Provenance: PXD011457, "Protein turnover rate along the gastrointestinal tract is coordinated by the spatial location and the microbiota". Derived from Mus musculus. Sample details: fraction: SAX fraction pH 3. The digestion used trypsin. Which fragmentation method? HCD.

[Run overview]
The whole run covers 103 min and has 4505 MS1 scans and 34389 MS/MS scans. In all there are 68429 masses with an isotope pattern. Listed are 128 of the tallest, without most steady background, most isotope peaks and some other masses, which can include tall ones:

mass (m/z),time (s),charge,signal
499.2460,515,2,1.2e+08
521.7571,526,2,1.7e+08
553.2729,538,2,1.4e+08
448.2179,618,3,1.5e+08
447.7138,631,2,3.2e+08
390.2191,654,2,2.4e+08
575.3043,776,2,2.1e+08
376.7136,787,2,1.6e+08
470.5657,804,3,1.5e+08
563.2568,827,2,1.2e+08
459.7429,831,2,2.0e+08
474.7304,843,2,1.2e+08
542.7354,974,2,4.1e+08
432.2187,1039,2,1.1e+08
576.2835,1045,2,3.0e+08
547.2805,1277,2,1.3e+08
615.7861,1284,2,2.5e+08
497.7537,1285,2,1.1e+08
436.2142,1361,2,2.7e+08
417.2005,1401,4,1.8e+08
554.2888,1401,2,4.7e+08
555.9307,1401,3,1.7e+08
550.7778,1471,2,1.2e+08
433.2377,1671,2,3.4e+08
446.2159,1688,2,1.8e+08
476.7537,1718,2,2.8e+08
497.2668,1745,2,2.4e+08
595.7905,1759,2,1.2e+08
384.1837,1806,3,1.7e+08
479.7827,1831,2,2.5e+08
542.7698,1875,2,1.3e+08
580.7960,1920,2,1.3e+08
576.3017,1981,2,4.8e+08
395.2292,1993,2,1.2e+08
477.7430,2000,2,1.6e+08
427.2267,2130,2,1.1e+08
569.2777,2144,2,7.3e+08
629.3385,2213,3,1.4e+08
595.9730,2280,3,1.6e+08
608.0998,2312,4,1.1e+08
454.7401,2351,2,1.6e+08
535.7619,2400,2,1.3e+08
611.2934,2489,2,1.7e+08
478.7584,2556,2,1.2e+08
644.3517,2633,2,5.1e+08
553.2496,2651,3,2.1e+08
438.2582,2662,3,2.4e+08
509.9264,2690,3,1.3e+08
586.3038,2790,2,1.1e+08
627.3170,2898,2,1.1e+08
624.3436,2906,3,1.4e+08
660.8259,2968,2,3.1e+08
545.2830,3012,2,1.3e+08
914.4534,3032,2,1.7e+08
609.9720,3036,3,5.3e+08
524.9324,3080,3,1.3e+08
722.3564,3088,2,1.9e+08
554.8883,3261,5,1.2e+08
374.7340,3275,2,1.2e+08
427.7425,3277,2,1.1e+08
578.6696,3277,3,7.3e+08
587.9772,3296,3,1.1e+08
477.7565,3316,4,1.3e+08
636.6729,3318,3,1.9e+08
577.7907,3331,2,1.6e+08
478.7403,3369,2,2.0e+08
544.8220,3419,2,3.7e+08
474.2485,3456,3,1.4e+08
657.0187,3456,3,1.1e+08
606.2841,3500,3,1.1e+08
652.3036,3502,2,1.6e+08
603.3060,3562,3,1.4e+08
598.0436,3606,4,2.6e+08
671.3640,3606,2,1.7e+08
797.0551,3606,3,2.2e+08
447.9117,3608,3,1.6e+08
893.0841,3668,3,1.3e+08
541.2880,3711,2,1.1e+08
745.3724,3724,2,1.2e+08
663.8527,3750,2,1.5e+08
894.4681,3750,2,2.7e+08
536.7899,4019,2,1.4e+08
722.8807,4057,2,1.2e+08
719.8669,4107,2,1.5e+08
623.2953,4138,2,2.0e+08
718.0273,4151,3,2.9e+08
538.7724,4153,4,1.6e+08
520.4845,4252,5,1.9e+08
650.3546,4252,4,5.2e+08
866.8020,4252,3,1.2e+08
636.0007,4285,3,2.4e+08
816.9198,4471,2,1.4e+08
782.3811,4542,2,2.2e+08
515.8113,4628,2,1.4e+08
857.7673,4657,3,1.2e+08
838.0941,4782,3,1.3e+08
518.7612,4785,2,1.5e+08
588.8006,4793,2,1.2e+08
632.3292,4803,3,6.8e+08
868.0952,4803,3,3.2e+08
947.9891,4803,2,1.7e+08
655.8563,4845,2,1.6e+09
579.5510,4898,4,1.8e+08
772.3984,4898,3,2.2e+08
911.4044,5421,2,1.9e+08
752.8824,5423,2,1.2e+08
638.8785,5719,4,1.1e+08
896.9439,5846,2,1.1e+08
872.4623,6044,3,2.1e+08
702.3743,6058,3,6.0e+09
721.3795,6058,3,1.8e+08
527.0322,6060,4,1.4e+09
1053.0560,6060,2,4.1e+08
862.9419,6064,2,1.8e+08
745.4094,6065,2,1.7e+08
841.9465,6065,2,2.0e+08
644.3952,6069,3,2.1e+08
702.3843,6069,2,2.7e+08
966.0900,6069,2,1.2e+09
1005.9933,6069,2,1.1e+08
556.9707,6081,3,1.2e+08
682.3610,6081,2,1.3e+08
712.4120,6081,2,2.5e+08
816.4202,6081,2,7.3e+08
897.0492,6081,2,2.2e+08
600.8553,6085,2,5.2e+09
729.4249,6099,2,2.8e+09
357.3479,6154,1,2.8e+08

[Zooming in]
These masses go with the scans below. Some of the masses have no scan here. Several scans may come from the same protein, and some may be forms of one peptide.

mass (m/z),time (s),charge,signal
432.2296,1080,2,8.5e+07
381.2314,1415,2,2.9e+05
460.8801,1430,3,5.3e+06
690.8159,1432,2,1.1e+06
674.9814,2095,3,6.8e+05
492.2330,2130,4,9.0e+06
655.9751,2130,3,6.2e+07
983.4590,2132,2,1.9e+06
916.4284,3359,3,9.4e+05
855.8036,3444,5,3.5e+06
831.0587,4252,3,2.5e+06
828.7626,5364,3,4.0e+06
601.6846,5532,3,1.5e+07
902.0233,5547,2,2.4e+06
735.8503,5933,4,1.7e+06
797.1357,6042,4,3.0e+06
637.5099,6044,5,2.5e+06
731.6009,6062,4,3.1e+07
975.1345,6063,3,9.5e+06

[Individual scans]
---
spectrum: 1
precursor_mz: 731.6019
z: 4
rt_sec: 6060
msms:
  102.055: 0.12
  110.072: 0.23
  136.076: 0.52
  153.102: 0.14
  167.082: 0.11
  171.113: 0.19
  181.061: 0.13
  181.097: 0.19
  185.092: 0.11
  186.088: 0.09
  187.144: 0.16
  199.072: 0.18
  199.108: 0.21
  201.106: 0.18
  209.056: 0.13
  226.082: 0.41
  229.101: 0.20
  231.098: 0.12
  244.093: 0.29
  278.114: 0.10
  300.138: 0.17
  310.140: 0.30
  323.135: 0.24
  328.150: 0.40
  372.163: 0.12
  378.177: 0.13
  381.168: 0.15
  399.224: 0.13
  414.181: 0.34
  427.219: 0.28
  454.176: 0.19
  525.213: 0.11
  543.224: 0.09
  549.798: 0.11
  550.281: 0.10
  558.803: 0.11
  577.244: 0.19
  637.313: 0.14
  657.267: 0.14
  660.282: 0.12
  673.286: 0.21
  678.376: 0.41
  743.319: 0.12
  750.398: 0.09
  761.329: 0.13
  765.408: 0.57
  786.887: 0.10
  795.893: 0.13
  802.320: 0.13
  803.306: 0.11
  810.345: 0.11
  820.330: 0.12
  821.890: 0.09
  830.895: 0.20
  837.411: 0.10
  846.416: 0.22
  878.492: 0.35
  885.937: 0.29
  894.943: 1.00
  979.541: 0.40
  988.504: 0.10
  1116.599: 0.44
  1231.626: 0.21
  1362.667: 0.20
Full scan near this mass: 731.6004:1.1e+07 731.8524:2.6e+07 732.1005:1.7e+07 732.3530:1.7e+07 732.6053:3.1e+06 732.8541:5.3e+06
Identified fragments:
678.376 y5
765.408 y6 +S
878.492 y7 +I
979.541 y8 +T
1116.599 y9 +H
558.803 y9++
1231.626 y10 +D
1362.667 y11 +M
795.893 y13++ +EV
846.416 y14++ +T
894.943 y15++ +P
244.093 b2 +EN
543.224 b5 +PMA
657.267 b6 +N
820.330 b7 +Y
549.798 y9-H2O++
786.887 y13-H2O++
837.411 y14-H2O++
885.937 y15-H2O++
226.082 b2-H2O
323.135 b3-H2O
454.176 b4-H2O
525.213 b5-H2O
802.320 b7-H2O
803.306 b7-NH3
102.055 a1
167.082 internal-SP-H2O
171.113 internal-PT-CO
181.097 internal-PT-H2O
185.092 internal-SP
186.088 internal-AN
199.108 internal-PT
201.106 internal-PM-CO
229.101 internal-PM
231.098 internal-TE
278.114 internal-NY
300.138 internal-PMA
310.140 internal-PTE-H2O
328.150 internal-PTE
399.224 internal-TISP
414.181 internal-NPMA
427.219 internal-PTEV
577.244 internal-PMANY
673.286 internal-PTEVMD
110.072 immonium H
136.076 immonium Y
Top hit: ENPMANYTTIPTEVMDHTISPFMRK
Estimated confidence: 99%
From: Sulfotransferase (Sult1a1, E9QNL5)

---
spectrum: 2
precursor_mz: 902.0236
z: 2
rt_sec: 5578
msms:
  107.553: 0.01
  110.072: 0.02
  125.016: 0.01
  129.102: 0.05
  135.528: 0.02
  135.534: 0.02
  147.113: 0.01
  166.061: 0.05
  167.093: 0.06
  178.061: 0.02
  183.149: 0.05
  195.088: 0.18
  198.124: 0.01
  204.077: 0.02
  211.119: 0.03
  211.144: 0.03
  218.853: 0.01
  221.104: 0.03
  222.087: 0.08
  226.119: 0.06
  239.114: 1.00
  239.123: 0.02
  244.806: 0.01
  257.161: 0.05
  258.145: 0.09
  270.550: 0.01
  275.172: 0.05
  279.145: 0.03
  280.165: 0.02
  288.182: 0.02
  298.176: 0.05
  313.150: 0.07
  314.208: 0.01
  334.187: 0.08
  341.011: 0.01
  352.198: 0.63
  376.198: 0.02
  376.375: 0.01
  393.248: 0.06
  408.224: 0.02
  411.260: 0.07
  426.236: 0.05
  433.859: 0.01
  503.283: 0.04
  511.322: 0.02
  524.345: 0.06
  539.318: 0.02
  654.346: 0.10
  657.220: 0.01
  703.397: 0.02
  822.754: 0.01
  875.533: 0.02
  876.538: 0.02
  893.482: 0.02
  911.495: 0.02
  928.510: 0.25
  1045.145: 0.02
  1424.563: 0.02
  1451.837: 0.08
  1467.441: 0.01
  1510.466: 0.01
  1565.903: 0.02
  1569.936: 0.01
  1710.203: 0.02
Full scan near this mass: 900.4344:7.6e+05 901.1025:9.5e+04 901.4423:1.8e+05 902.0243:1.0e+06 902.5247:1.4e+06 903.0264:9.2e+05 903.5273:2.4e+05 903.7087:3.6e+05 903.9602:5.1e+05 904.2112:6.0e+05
Identified fragments:
147.113 y1 +K
275.172 y2 +Q
503.283 y4 +LD
703.397 y6 +SL
928.510 y8 +PQ
1451.837 y13
239.114 b2 +TH
352.198 b3 +L
875.533 b8
129.102 y1-H2O
257.161 y2-H2O
258.145 y2-NH3
221.104 b2-H2O
334.187 b3-H2O
211.119 a2
183.149 internal-LP-CO
198.124 internal-PQ-CO
211.144 internal-LP
226.119 internal-PQ
280.165 internal-PLS-H2O
298.176 internal-PLS
313.150 internal-PQS
314.208 internal-LSL
411.260 internal-LPLS
426.236 internal-LPQS
524.345 internal-PLSLL
539.318 internal-PQSLL
654.346 internal-PQSLLD
110.072 immonium H
876.538 b8 iso1
Top hit: THLPLSLLPQSLLDQK
Estimated confidence: 90%
From: Sulfotransferase (Sult1a1, E9QNL5)

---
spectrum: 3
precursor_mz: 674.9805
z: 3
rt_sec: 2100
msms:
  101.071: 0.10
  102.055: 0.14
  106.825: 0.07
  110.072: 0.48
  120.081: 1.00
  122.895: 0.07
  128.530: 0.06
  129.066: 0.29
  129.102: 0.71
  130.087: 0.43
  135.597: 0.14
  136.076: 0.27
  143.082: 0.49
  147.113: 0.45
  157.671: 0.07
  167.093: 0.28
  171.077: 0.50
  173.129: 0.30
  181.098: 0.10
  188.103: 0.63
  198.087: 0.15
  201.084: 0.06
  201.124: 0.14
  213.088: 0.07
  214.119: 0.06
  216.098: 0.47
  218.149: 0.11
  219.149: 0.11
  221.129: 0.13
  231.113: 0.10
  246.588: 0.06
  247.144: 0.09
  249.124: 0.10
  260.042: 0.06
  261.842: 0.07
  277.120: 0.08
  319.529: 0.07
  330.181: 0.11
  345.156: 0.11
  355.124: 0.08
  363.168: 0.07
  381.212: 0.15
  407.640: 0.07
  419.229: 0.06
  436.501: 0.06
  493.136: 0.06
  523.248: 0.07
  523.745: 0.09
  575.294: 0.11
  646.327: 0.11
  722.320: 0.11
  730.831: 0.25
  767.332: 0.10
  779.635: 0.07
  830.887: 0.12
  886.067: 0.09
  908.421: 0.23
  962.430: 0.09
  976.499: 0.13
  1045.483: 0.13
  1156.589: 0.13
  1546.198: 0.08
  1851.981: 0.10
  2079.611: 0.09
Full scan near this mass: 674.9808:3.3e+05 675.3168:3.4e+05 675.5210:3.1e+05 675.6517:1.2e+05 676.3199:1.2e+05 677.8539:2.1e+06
Identified fragments:
147.113 y1 +K
218.149 y2 +A
381.212 y3 +Y
575.294 y4 +H[Carbamidomethyl]
646.327 y5 +A
908.421 y7 +FD
1045.483 y8 +H
523.248 y8++
730.831 y12++
830.887 y14++ +TV
216.098 b2 +NT
363.168 b3 +F
129.102 y1-H2O
130.087 y1-NH3
201.124 y2-NH3
722.320 y12-NH3++
198.087 b2-H2O
345.156 b3-H2O
188.103 a2
221.129 internal-TF-CO
231.113 internal-TF-H2O
249.124 internal-TF
419.229 internal-FTVA
101.071 immonium Q
102.055 immonium E
110.072 immonium H
120.081 immonium F
136.076 immonium Y
523.745 y8++ iso1
Top hit: NTFTVAQSEHFDAH[Carbamidomethyl]YAK
Estimated confidence: 90%
From: Sulfotransferase (Sult1a1, E9QNL5)

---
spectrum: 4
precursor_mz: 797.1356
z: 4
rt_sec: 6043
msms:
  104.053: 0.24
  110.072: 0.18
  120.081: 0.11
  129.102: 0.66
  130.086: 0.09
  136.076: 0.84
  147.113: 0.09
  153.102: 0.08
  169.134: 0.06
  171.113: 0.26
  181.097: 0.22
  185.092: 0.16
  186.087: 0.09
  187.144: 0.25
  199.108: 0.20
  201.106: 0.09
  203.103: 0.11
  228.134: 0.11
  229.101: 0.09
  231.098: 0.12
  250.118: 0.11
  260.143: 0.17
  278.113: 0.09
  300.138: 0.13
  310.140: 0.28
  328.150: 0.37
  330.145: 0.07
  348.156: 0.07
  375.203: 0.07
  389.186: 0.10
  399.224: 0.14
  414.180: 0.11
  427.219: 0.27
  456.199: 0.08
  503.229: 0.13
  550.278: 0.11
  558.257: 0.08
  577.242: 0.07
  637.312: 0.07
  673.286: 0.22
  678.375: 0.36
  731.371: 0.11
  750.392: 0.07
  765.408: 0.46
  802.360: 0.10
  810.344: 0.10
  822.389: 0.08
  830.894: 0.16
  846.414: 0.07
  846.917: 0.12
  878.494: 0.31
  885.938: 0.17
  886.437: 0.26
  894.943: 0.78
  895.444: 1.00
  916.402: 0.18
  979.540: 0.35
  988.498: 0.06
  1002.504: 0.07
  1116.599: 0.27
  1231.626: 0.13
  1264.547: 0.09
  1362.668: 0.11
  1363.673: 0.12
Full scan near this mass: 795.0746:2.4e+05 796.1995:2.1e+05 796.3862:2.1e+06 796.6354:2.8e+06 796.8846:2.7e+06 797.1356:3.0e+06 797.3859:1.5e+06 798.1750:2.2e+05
Identified fragments:
147.113 y1 +K
678.375 y5
765.408 y6 +S
878.494 y7 +I
979.540 y8 +T
1116.599 y9 +H
1231.626 y10 +D
1362.668 y11 +M
731.371 y12++ +V
846.414 y14++ +TE
894.943 y15++ +P
260.143 b2 +MK
389.186 b3 +E
503.229 b4 +N
802.360 b7 +PMA
916.402 b8 +N
129.102 y1-H2O
130.086 y1-NH3
885.938 y15-H2O++
886.437 y15-NH3++
171.113 internal-PT-CO
181.097 internal-PT-H2O
185.092 internal-SP
186.087 internal-AN
199.108 internal-PT
201.106 internal-PM-CO
203.103 internal-TT
229.101 internal-PM
231.098 internal-TE
250.118 internal-NY-CO
278.113 internal-NY
300.138 internal-PMA
310.140 internal-PTE-H2O
328.150 internal-PTE
399.224 internal-TISP
414.180 internal-NPMA
427.219 internal-PTEV
558.257 internal-PTEVM
577.242 internal-PMANY
673.286 internal-PTEVMD
104.053 immonium M
110.072 immonium H
120.081 immonium F
136.076 immonium Y
846.917 y14++ iso1
895.444 y15++ iso1
1363.673 y11 iso1
Top hit: MKENPMANYTTIPTEVMDHTISPFMRK with an M+3 precursor
Estimated confidence: 99%
From: Sulfotransferase (Sult1a1, E9QNL5)

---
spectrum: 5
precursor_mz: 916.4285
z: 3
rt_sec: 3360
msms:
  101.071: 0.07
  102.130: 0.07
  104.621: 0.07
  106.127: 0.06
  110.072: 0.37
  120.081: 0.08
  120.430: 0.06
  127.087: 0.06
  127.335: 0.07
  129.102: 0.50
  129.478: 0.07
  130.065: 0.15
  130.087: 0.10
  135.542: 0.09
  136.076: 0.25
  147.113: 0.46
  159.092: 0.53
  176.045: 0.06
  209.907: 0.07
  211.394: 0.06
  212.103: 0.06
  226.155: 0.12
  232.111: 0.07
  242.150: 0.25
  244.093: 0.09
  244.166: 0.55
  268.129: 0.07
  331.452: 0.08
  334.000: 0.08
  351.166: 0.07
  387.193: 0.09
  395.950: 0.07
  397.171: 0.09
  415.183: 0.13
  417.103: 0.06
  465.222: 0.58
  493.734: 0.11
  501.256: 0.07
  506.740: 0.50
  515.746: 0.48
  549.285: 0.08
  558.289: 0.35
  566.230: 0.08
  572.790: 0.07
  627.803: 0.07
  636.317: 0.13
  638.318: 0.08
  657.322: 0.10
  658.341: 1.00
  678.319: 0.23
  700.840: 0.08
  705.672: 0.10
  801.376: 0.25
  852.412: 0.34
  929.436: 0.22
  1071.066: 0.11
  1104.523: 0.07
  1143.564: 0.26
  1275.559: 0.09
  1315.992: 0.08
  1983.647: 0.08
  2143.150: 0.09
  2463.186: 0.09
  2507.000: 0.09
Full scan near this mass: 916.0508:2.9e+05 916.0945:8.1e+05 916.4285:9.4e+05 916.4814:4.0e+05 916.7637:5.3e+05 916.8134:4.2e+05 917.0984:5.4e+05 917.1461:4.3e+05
Identified fragments:
147.113 y1 +K
244.166 y2 +P
658.341 y6
1275.559 y11
501.256 b4
638.318 b5 +H
801.376 b6 +Y
929.436 b7 +Q
465.222 b7++
515.746 b8++ +T
1143.564 b9 +I
636.317 b10++ +Q
700.840 b11++ +E
129.102 y1-H2O
130.087 y1-NH3
226.155 y2-H2O
506.740 b8-H2O++
627.803 b10-NH3++
242.150 internal-IQ
244.093 internal-AGD
415.183 internal-PSTE
101.071 immonium Q
110.072 immonium H
136.076 immonium Y
159.092 immonium W
Top hit: SAWRHYQTIQEAGDWC[Carbamidomethyl]VPSTEPK with an M+1 precursor
Estimated confidence: 99%
From: [Pyruvate dehydrogenase (acetyl-transferring)] kinase isozyme 2, mitochondrial (Pdk2, Q9JK42)

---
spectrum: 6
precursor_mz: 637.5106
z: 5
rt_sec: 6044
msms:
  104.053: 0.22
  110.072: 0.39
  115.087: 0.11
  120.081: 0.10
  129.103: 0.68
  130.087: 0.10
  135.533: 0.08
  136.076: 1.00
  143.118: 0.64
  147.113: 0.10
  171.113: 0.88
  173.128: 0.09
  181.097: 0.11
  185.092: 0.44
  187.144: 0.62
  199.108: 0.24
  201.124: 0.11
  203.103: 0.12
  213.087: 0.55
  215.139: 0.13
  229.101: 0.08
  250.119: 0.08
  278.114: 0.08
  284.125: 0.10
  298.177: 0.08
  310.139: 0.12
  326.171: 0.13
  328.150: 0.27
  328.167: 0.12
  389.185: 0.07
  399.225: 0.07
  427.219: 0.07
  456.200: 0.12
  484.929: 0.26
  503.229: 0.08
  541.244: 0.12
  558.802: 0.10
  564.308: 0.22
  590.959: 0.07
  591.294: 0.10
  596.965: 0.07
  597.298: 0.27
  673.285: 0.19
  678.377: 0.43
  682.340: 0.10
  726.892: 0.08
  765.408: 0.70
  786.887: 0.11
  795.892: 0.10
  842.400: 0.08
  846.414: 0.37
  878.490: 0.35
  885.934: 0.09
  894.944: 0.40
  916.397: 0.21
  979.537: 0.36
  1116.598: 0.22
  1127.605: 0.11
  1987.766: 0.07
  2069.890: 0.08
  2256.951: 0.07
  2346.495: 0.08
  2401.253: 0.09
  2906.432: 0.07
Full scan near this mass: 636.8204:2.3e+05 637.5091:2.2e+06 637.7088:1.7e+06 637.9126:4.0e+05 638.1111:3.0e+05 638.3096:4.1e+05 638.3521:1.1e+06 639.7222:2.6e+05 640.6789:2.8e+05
Identified fragments:
147.113 y1 +K
678.377 y5
765.408 y6 +S
878.490 y7 +I
979.537 y8 +T
1116.598 y9 +H
558.802 y9++
795.892 y13++
846.414 y14++ +T
894.944 y15++ +P
596.965 y15+++
389.185 b3 +MKE
503.229 b4 +N
916.397 b8
129.103 y1-H2O
130.087 y1-NH3
786.887 y13-H2O++
885.934 y15-H2O++
171.113 internal-PT-CO
173.128 internal-IS-CO
181.097 internal-PT-H2O
185.092 internal-SP
187.144 internal-TI-CO
199.108 internal-PT
201.124 internal-IS
203.103 internal-TT
215.139 internal-TI
229.101 internal-PM
250.119 internal-NY-CO
278.114 internal-NY
298.177 internal-ISP
310.139 internal-PTE-H2O
328.150 internal-PTE
399.225 internal-TISP
427.219 internal-PTEV
673.285 internal-PTEVMD
104.053 immonium M
110.072 immonium H
120.081 immonium F
136.076 immonium Y
597.298 y15+++ iso1
Top hit: MKENPMANYTTIPTEVMDHTISPFMRK with an M+1 precursor
Estimated confidence: 90%
From: Sulfotransferase (Sult1a1, E9QNL5)

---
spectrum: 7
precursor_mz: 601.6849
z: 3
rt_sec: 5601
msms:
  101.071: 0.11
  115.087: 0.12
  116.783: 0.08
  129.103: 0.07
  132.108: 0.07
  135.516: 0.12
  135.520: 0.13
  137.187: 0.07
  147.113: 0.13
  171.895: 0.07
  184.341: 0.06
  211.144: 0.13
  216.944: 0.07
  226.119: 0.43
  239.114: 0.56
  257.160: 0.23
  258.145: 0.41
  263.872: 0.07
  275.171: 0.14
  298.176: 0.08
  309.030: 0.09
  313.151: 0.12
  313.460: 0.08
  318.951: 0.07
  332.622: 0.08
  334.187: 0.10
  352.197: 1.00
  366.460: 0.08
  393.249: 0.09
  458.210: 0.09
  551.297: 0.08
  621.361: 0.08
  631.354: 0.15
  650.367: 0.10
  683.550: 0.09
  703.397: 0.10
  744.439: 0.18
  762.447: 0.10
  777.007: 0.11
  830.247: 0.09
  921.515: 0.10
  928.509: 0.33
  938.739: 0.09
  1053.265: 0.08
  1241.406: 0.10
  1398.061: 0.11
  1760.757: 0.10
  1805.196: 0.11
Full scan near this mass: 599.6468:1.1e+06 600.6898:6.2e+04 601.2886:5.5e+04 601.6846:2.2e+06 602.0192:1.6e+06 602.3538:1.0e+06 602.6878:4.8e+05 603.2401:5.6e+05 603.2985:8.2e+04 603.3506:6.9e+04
Same neutral mass as scan 2, in a different charge state and at about the same time. The peaks in common include scan 2's b2, b3, y1, y2, y6 and y8.
Identified fragments:
147.113 y1 +K
275.171 y2 +Q
703.397 y6
928.509 y8 +PQ
621.361 y11++ +SLL
239.114 b2 +TH
352.197 b3 +L
762.447 b7
129.103 y1-H2O
257.160 y2-H2O
258.145 y2-NH3
334.187 b3-H2O
631.354 b6-H2O
744.439 b7-H2O
211.144 internal-LP
226.119 internal-PQ
298.176 internal-PLS
313.151 internal-PQS
101.071 immonium Q
Top hit: THLPLSLLPQSLLDQK
Estimated confidence: 99%
From: Sulfotransferase (Sult1a1, E9QNL5)

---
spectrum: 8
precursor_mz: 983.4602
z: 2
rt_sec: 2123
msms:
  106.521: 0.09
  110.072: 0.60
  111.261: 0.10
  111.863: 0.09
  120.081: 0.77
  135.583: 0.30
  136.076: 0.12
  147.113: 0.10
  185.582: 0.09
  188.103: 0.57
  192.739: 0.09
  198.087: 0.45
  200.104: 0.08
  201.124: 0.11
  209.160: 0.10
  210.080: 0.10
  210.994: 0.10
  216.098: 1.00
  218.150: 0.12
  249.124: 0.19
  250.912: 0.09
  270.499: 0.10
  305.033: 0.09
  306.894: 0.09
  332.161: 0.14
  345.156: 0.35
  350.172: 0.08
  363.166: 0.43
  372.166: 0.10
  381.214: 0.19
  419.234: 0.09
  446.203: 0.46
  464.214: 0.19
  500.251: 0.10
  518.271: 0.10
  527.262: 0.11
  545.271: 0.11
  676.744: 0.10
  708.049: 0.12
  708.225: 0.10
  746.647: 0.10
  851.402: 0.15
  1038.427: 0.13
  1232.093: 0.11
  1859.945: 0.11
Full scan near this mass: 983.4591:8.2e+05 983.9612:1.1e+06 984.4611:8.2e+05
Relative to scan 3, this peptide measures about 57.01 Da lighter. Shared peaks include that scan's b2, b3, y1, y2 and y3. Moved by the same mass: scan 3's y4 to 518.271, y7 to 851.402.
Identified fragments:
147.113 y1 +K
218.150 y2 +A
381.214 y3 +Y
518.271 y4 +H
851.402 y7 +FDA
216.098 b2 +NT
363.166 b3 +F
464.214 b4 +T
201.124 y2-NH3
198.087 b2-H2O
345.156 b3-H2O
446.203 b4-H2O
545.271 b5-H2O
188.103 a2
200.104 internal-AQ
249.124 internal-TF
332.161 internal-TFT-H2O
350.172 internal-TFT
372.166 internal-AHY
110.072 immonium H
120.081 immonium F
136.076 immonium Y
Top hit: NTFTVAQSEHFDAHYAK
Estimated confidence: 99%
From: Sulfotransferase (Sult1a1, E9QNL5)

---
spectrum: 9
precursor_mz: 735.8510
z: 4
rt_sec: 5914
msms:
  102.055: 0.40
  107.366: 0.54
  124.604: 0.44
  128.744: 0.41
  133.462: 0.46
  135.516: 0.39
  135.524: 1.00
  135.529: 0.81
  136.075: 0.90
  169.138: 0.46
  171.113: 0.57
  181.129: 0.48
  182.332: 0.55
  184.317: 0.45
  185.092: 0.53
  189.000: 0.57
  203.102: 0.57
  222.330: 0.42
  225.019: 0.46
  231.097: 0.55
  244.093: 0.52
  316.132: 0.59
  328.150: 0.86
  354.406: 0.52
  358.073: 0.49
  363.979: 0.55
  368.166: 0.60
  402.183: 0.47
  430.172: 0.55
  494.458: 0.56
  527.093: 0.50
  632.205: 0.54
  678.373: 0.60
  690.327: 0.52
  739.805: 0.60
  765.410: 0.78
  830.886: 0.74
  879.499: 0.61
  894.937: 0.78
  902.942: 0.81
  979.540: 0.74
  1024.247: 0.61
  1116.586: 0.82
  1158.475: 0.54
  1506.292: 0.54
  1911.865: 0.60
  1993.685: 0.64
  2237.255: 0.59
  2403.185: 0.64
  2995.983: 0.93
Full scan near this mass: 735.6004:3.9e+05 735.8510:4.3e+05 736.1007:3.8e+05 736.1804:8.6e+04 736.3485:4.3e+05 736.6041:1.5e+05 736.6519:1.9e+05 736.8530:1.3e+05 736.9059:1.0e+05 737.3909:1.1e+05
Identified fragments:
678.373 y5
765.410 y6 +S
979.540 y8 +TI
1116.586 y9 +H
902.942 y15++
244.093 b2 +EN
102.055 a1
136.075 immonium Y
Top hit: ENPMANYTTIPTEVM[Oxidation]DHTISPFMRK with an M+1 precursor
Estimated confidence: 55%
Lower-ranked matches: ENPM[Oxidation]ANYTTIPTEVMDHTISPFMRK with an M+1 precursor, 30%
The peaks do not settle the modification site.
From: Sulfotransferase (Sult1a1, E9QNL5)

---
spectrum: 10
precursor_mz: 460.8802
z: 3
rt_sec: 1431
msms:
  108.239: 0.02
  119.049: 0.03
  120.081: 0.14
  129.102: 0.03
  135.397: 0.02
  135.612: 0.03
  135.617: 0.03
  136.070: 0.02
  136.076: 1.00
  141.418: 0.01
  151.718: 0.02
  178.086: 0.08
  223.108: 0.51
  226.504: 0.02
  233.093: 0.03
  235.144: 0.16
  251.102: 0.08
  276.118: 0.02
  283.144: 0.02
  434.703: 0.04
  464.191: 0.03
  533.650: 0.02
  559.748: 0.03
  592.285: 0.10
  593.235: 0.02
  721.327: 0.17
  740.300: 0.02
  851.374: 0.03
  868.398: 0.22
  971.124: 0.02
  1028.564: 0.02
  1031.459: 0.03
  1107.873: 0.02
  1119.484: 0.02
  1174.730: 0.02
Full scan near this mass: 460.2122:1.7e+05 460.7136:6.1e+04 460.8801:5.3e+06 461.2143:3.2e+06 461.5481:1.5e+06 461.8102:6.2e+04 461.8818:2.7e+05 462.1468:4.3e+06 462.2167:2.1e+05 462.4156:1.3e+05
Identified fragments:
592.285 y4
721.327 y5 +E
868.398 y6 +F
434.703 y6++
1031.459 y7 +Y
559.748 y8++ +S
129.102 y1-H2O
851.374 y6-NH3
235.144 a2
223.108 internal-YS-CO
233.093 internal-YS-H2O
251.102 internal-YS
120.081 immonium F
136.076 immonium Y
Top hit: VYSYFEC[Carbamidomethyl]REK
Estimated confidence: 99%
From: Nicotinamide phosphoribosyltransferase (Nampt, Q99KQ4)

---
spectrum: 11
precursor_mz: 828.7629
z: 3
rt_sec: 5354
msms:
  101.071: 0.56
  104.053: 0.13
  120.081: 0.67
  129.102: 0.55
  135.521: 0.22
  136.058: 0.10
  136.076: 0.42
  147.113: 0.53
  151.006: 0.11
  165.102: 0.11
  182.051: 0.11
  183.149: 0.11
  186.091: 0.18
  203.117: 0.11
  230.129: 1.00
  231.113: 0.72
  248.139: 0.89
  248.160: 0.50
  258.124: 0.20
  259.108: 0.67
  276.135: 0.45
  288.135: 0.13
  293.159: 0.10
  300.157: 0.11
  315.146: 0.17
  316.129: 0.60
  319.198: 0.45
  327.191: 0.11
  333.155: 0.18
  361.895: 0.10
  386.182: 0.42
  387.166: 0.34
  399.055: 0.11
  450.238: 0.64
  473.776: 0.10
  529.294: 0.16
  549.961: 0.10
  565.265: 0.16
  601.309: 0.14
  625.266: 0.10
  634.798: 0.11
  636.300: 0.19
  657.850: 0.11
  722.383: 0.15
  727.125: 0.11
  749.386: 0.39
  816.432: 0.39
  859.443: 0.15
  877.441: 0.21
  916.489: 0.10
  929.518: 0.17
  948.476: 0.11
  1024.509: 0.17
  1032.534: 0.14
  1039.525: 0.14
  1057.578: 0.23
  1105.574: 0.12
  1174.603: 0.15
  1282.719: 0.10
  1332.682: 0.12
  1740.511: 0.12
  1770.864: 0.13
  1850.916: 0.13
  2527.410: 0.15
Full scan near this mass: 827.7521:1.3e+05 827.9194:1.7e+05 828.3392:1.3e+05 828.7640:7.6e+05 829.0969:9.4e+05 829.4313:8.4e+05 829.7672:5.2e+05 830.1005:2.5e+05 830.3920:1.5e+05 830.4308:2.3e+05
Identified fragments:
147.113 y1 +K
248.160 y2 +T
319.198 y3 +A
450.238 y4 +M
565.265 y5 +D
636.300 y6 +A
749.386 y7 +L
877.441 y8 +Q
1024.509 y9 +F
276.135 b2 +QF
333.155 b3 +G
129.102 y1-H2O
859.443 y8-H2O
1032.534 y18-NH3++
258.124 b2-H2O
259.108 b2-NH3
315.146 b3-H2O
316.129 b3-NH3
386.182 b4-H2O
387.166 b4-NH3
1039.525 b10-NH3
601.309 b11-H2O++
657.850 b12-H2O++
101.071 a1
248.139 a2
300.157 internal-LAD
104.053 immonium M
120.081 immonium F
136.076 immonium Y
Top hit: QFGAPLARSQYLQFQLADMATK
Estimated confidence: 99%
From: Isobutyryl-CoA dehydrogenase, mitochondrial (Acad8, Q9D7B6)

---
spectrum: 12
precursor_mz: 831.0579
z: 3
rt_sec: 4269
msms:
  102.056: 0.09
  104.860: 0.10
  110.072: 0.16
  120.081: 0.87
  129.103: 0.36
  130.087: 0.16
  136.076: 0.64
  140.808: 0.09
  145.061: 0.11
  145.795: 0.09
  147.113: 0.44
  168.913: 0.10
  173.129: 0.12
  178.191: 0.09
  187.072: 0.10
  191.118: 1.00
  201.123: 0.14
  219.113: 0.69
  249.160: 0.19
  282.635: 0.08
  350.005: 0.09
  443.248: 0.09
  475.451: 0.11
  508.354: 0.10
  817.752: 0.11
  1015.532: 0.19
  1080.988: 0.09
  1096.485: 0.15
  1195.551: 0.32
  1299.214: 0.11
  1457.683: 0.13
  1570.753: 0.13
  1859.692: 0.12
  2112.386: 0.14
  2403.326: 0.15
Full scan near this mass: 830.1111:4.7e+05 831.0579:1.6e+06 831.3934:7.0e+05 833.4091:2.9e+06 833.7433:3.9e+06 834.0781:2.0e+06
Identified fragments:
147.113 y1 +K
1096.485 y10
1195.551 y11 +V
1457.683 y13 +YV
1570.753 y14 +I
219.113 b2 +AF
129.103 y1-H2O
130.087 y1-NH3
201.123 y2-NH3
191.118 a2
145.061 internal-SG
187.072 internal-GE
102.056 immonium E
120.081 immonium F
136.076 immonium Y
Top hit: AFISGGGESDIYVVMC[Carbamidomethyl]RTGESGAK
Estimated confidence: 90%
From: a variant or close relative of Isobutyryl-CoA dehydrogenase, mitochondrial (Acad8, Q9D7B6)

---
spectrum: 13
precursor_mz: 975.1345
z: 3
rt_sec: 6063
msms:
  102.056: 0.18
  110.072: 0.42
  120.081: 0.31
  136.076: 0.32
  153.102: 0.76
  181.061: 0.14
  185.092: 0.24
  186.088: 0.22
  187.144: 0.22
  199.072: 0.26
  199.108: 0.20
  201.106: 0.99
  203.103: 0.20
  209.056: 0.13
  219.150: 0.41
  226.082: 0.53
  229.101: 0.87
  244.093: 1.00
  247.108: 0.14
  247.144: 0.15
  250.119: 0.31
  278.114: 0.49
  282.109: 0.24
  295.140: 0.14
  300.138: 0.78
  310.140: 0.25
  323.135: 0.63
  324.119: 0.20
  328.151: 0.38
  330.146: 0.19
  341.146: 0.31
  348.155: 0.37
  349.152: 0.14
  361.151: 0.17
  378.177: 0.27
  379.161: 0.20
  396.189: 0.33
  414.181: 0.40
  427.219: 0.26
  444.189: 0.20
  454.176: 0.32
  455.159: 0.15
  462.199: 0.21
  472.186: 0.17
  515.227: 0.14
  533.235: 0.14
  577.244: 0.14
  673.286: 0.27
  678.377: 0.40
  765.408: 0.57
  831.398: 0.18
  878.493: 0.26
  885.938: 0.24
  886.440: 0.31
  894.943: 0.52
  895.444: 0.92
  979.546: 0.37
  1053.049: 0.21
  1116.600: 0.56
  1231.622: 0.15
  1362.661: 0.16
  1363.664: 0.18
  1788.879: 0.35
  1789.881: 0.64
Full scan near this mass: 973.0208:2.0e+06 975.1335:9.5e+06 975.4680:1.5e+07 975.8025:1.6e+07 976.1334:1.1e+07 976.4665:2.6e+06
Same neutral mass as scan 1, at another charge and at about the same time. Recurring here: scan 1's y5, y6, y7, y8, y9, y10, y11 and y15++.
Identified fragments:
678.377 y5
765.408 y6 +S
878.493 y7 +I
979.546 y8 +T
1116.600 y9 +H
1231.622 y10 +D
1362.661 y11 +M
1788.879 y15
894.943 y15++
244.093 b2 +EN
341.146 b3 +P
472.186 b4 +M
885.938 y15-H2O++
226.082 b2-H2O
323.135 b3-H2O
324.119 b3-NH3
454.176 b4-H2O
455.159 b4-NH3
102.056 a1
444.189 a4
300.138 internal-PMA
310.140 internal-PTE-H2O
328.151 internal-PTE
349.152 internal-ANY
361.151 internal-NYT-H2O
379.161 internal-NYT
414.181 internal-NPMA
427.219 internal-PTEV
577.244 internal-PMANY
673.286 internal-PTEVMD
110.072 immonium H
120.081 immonium F
136.076 immonium Y
886.440 y15-H2O++ iso1
895.444 y15++ iso1
1363.664 y11 iso1
1789.881 y15 iso1
Top hit: ENPMANYTTIPTEVMDHTISPFMRK
Estimated confidence: 90%
From: Sulfotransferase (Sult1a1, E9QNL5)

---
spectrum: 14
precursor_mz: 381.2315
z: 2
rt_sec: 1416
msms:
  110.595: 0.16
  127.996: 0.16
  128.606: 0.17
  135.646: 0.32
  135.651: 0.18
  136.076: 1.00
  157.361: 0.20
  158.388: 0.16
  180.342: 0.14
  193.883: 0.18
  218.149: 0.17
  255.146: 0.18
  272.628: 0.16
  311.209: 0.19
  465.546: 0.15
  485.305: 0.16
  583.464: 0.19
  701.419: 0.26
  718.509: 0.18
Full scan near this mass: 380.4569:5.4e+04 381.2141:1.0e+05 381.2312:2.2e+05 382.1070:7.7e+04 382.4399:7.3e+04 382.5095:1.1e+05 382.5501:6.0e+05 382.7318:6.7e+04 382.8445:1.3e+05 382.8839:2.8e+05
Identified fragments:
218.149 y2 +AK
485.305 y5 +PGL
136.076 immonium Y
Top hit: YLPGLAK
Estimated confidence: 90%
From: Glutaryl-CoA dehydrogenase, mitochondrial (Gcdh, Q60759)

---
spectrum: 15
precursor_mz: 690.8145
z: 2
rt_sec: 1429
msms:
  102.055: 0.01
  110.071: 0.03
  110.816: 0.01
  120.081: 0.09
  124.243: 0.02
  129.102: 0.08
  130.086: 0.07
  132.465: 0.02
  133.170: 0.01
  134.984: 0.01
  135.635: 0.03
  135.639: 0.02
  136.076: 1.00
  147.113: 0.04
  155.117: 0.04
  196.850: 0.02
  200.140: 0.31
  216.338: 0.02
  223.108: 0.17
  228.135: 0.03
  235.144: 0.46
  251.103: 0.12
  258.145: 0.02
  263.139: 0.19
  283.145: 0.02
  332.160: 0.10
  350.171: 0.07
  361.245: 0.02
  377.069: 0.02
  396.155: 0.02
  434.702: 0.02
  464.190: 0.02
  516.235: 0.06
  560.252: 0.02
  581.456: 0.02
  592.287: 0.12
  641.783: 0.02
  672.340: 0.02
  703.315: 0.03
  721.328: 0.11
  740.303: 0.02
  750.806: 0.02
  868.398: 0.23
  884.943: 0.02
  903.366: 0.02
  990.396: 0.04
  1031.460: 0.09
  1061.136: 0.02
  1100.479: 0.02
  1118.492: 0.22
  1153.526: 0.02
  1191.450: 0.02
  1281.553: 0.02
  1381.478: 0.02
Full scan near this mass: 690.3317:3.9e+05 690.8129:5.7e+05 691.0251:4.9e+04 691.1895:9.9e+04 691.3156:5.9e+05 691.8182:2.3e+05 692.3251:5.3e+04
Same neutral mass as scan 10, in a different charge state and at about the same time. Recurring here: that scan's y4, y5, y6, y6++ and y7.
Identified fragments:
147.113 y1 +K
592.287 y4 +C[Carbamidomethyl]RE
721.328 y5 +E
868.398 y6 +F
434.702 y6++
1031.460 y7 +Y
516.235 y7++
1118.492 y8 +S
1281.553 y9 +Y
263.139 b2 +VY
350.171 b3 +S
129.102 y1-H2O
130.086 y1-NH3
258.145 y2-H2O
703.315 y5-H2O
1100.479 y8-H2O
332.160 b3-H2O
235.144 a2
223.108 internal-YS-CO
251.103 internal-YS
102.055 immonium E
120.081 immonium F
136.076 immonium Y
Top hit: VYSYFEC[Carbamidomethyl]REK
Estimated confidence: 99%
From: Nicotinamide phosphoribosyltransferase (Nampt, Q99KQ4)

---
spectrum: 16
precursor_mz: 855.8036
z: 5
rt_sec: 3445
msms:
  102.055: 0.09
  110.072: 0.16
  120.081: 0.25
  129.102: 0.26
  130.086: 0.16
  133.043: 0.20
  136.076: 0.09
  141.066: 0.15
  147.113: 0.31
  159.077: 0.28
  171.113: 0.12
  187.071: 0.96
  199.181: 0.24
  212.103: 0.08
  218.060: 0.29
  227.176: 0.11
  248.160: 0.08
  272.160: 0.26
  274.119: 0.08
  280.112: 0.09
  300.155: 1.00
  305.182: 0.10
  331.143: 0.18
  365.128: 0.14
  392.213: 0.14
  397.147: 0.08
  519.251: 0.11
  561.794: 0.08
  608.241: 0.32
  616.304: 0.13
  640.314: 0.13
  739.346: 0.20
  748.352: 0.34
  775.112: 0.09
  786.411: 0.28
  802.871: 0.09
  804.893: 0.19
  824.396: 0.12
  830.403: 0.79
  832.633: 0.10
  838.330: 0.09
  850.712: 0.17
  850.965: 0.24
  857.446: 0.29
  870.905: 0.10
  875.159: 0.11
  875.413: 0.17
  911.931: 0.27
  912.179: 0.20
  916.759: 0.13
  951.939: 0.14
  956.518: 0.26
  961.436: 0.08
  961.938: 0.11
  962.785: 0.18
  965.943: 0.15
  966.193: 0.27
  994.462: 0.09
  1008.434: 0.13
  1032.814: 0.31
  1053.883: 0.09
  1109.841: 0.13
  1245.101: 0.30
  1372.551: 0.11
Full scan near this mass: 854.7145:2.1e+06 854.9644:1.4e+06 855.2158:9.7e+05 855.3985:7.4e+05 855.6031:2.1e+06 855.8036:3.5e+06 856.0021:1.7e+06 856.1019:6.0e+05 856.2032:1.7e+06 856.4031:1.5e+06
Identified fragments:
147.113 y1 +K
248.160 y2 +T
305.182 y3 +G
392.213 y4 +S
1245.101 y23++
830.403 y23+++
916.759 y26+++ +GSD
1032.814 y29+++ +PNH
187.071 b2 +GE
300.155 b3 +L
129.102 y1-H2O
130.086 y1-NH3
159.077 a2
272.160 a3
171.113 internal-LG
199.181 internal-LL-CO
212.103 internal-PN
218.060 internal-GC[Carbamidomethyl]
227.176 internal-LL
331.143 internal-LGC[Carbamidomethyl]
365.128 internal-GC[Carbamidomethyl]F
397.147 internal-HGSD
608.241 internal-PNHGSD
102.055 immonium E
110.072 immonium H
120.081 immonium F
133.043 immonium C(cam)
136.076 immonium Y
Top hit: GELLGC[Carbamidomethyl]FGLTEPNHGSDPGGMETRARHNPSNQSYTLSGTK with an M+2 precursor
Estimated confidence: 60%
From: Glutaryl-CoA dehydrogenase, mitochondrial (Gcdh, Q60759), if the peptide is right

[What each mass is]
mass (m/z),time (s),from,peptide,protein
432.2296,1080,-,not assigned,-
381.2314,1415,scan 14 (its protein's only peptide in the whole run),YLPGLAK,Gcdh (rests on one peptide)
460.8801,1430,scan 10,VYSYFEC[Carbamidomethyl]REK,Nampt
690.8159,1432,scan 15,VYSYFEC[Carbamidomethyl]REK,Nampt
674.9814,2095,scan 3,NTFTVAQSEHFDAH[Carbamidomethyl]YAK,Sult1a1
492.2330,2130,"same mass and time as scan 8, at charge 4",NTFTVAQSEHFDAHYAK,Sult1a1
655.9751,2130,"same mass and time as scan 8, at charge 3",NTFTVAQSEHFDAHYAK,Sult1a1
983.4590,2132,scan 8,NTFTVAQSEHFDAHYAK,Sult1a1
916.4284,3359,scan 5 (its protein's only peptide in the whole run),SAWRHYQTIQEAGDWC[Carbamidomethyl]VPSTEPK with an M+1 precursor,Pdk2 (rests on one peptide)
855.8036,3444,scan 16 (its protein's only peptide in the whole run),GELLGC[Carbamidomethyl]FGLTEPNHGSDPGGMETRARHNPSNQSYTLSGTK with an M+2 precursor (uncertain),"Gcdh, if the peptide is right (rests on one peptide)"
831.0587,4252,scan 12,AFISGGGESDIYVVMC[Carbamidomethyl]RTGESGAK,a variant or close relative of Acad8
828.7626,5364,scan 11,QFGAPLARSQYLQFQLADMATK,Acad8
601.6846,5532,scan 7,THLPLSLLPQSLLDQK,Sult1a1
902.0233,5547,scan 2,THLPLSLLPQSLLDQK,Sult1a1
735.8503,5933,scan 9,ENPMANYTTIPTEVM[Oxidation]DHTISPFMRK with an M+1 precursor (site uncertain),Sult1a1
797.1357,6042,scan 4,MKENPMANYTTIPTEVMDHTISPFMRK with an M+3 precursor,Sult1a1
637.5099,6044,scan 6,MKENPMANYTTIPTEVMDHTISPFMRK with an M+1 precursor,Sult1a1
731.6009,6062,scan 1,ENPMANYTTIPTEVMDHTISPFMRK,Sult1a1
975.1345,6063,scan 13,ENPMANYTTIPTEVMDHTISPFMRK,Sult1a1

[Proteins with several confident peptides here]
- Scans 1, 2, 3, 4, 6, 7, 8, 9 and 13: 4 peptides of Sulfotransferase (Sult1a1, E9QNL5). These scans cover residues 110-125, 235-261 and 269-285 of its 298 residues.
- Scans 11 and 12: 2 peptides of Isobutyryl-CoA dehydrogenase, mitochondrial (Acad8, Q9D7B6) or of its close relatives.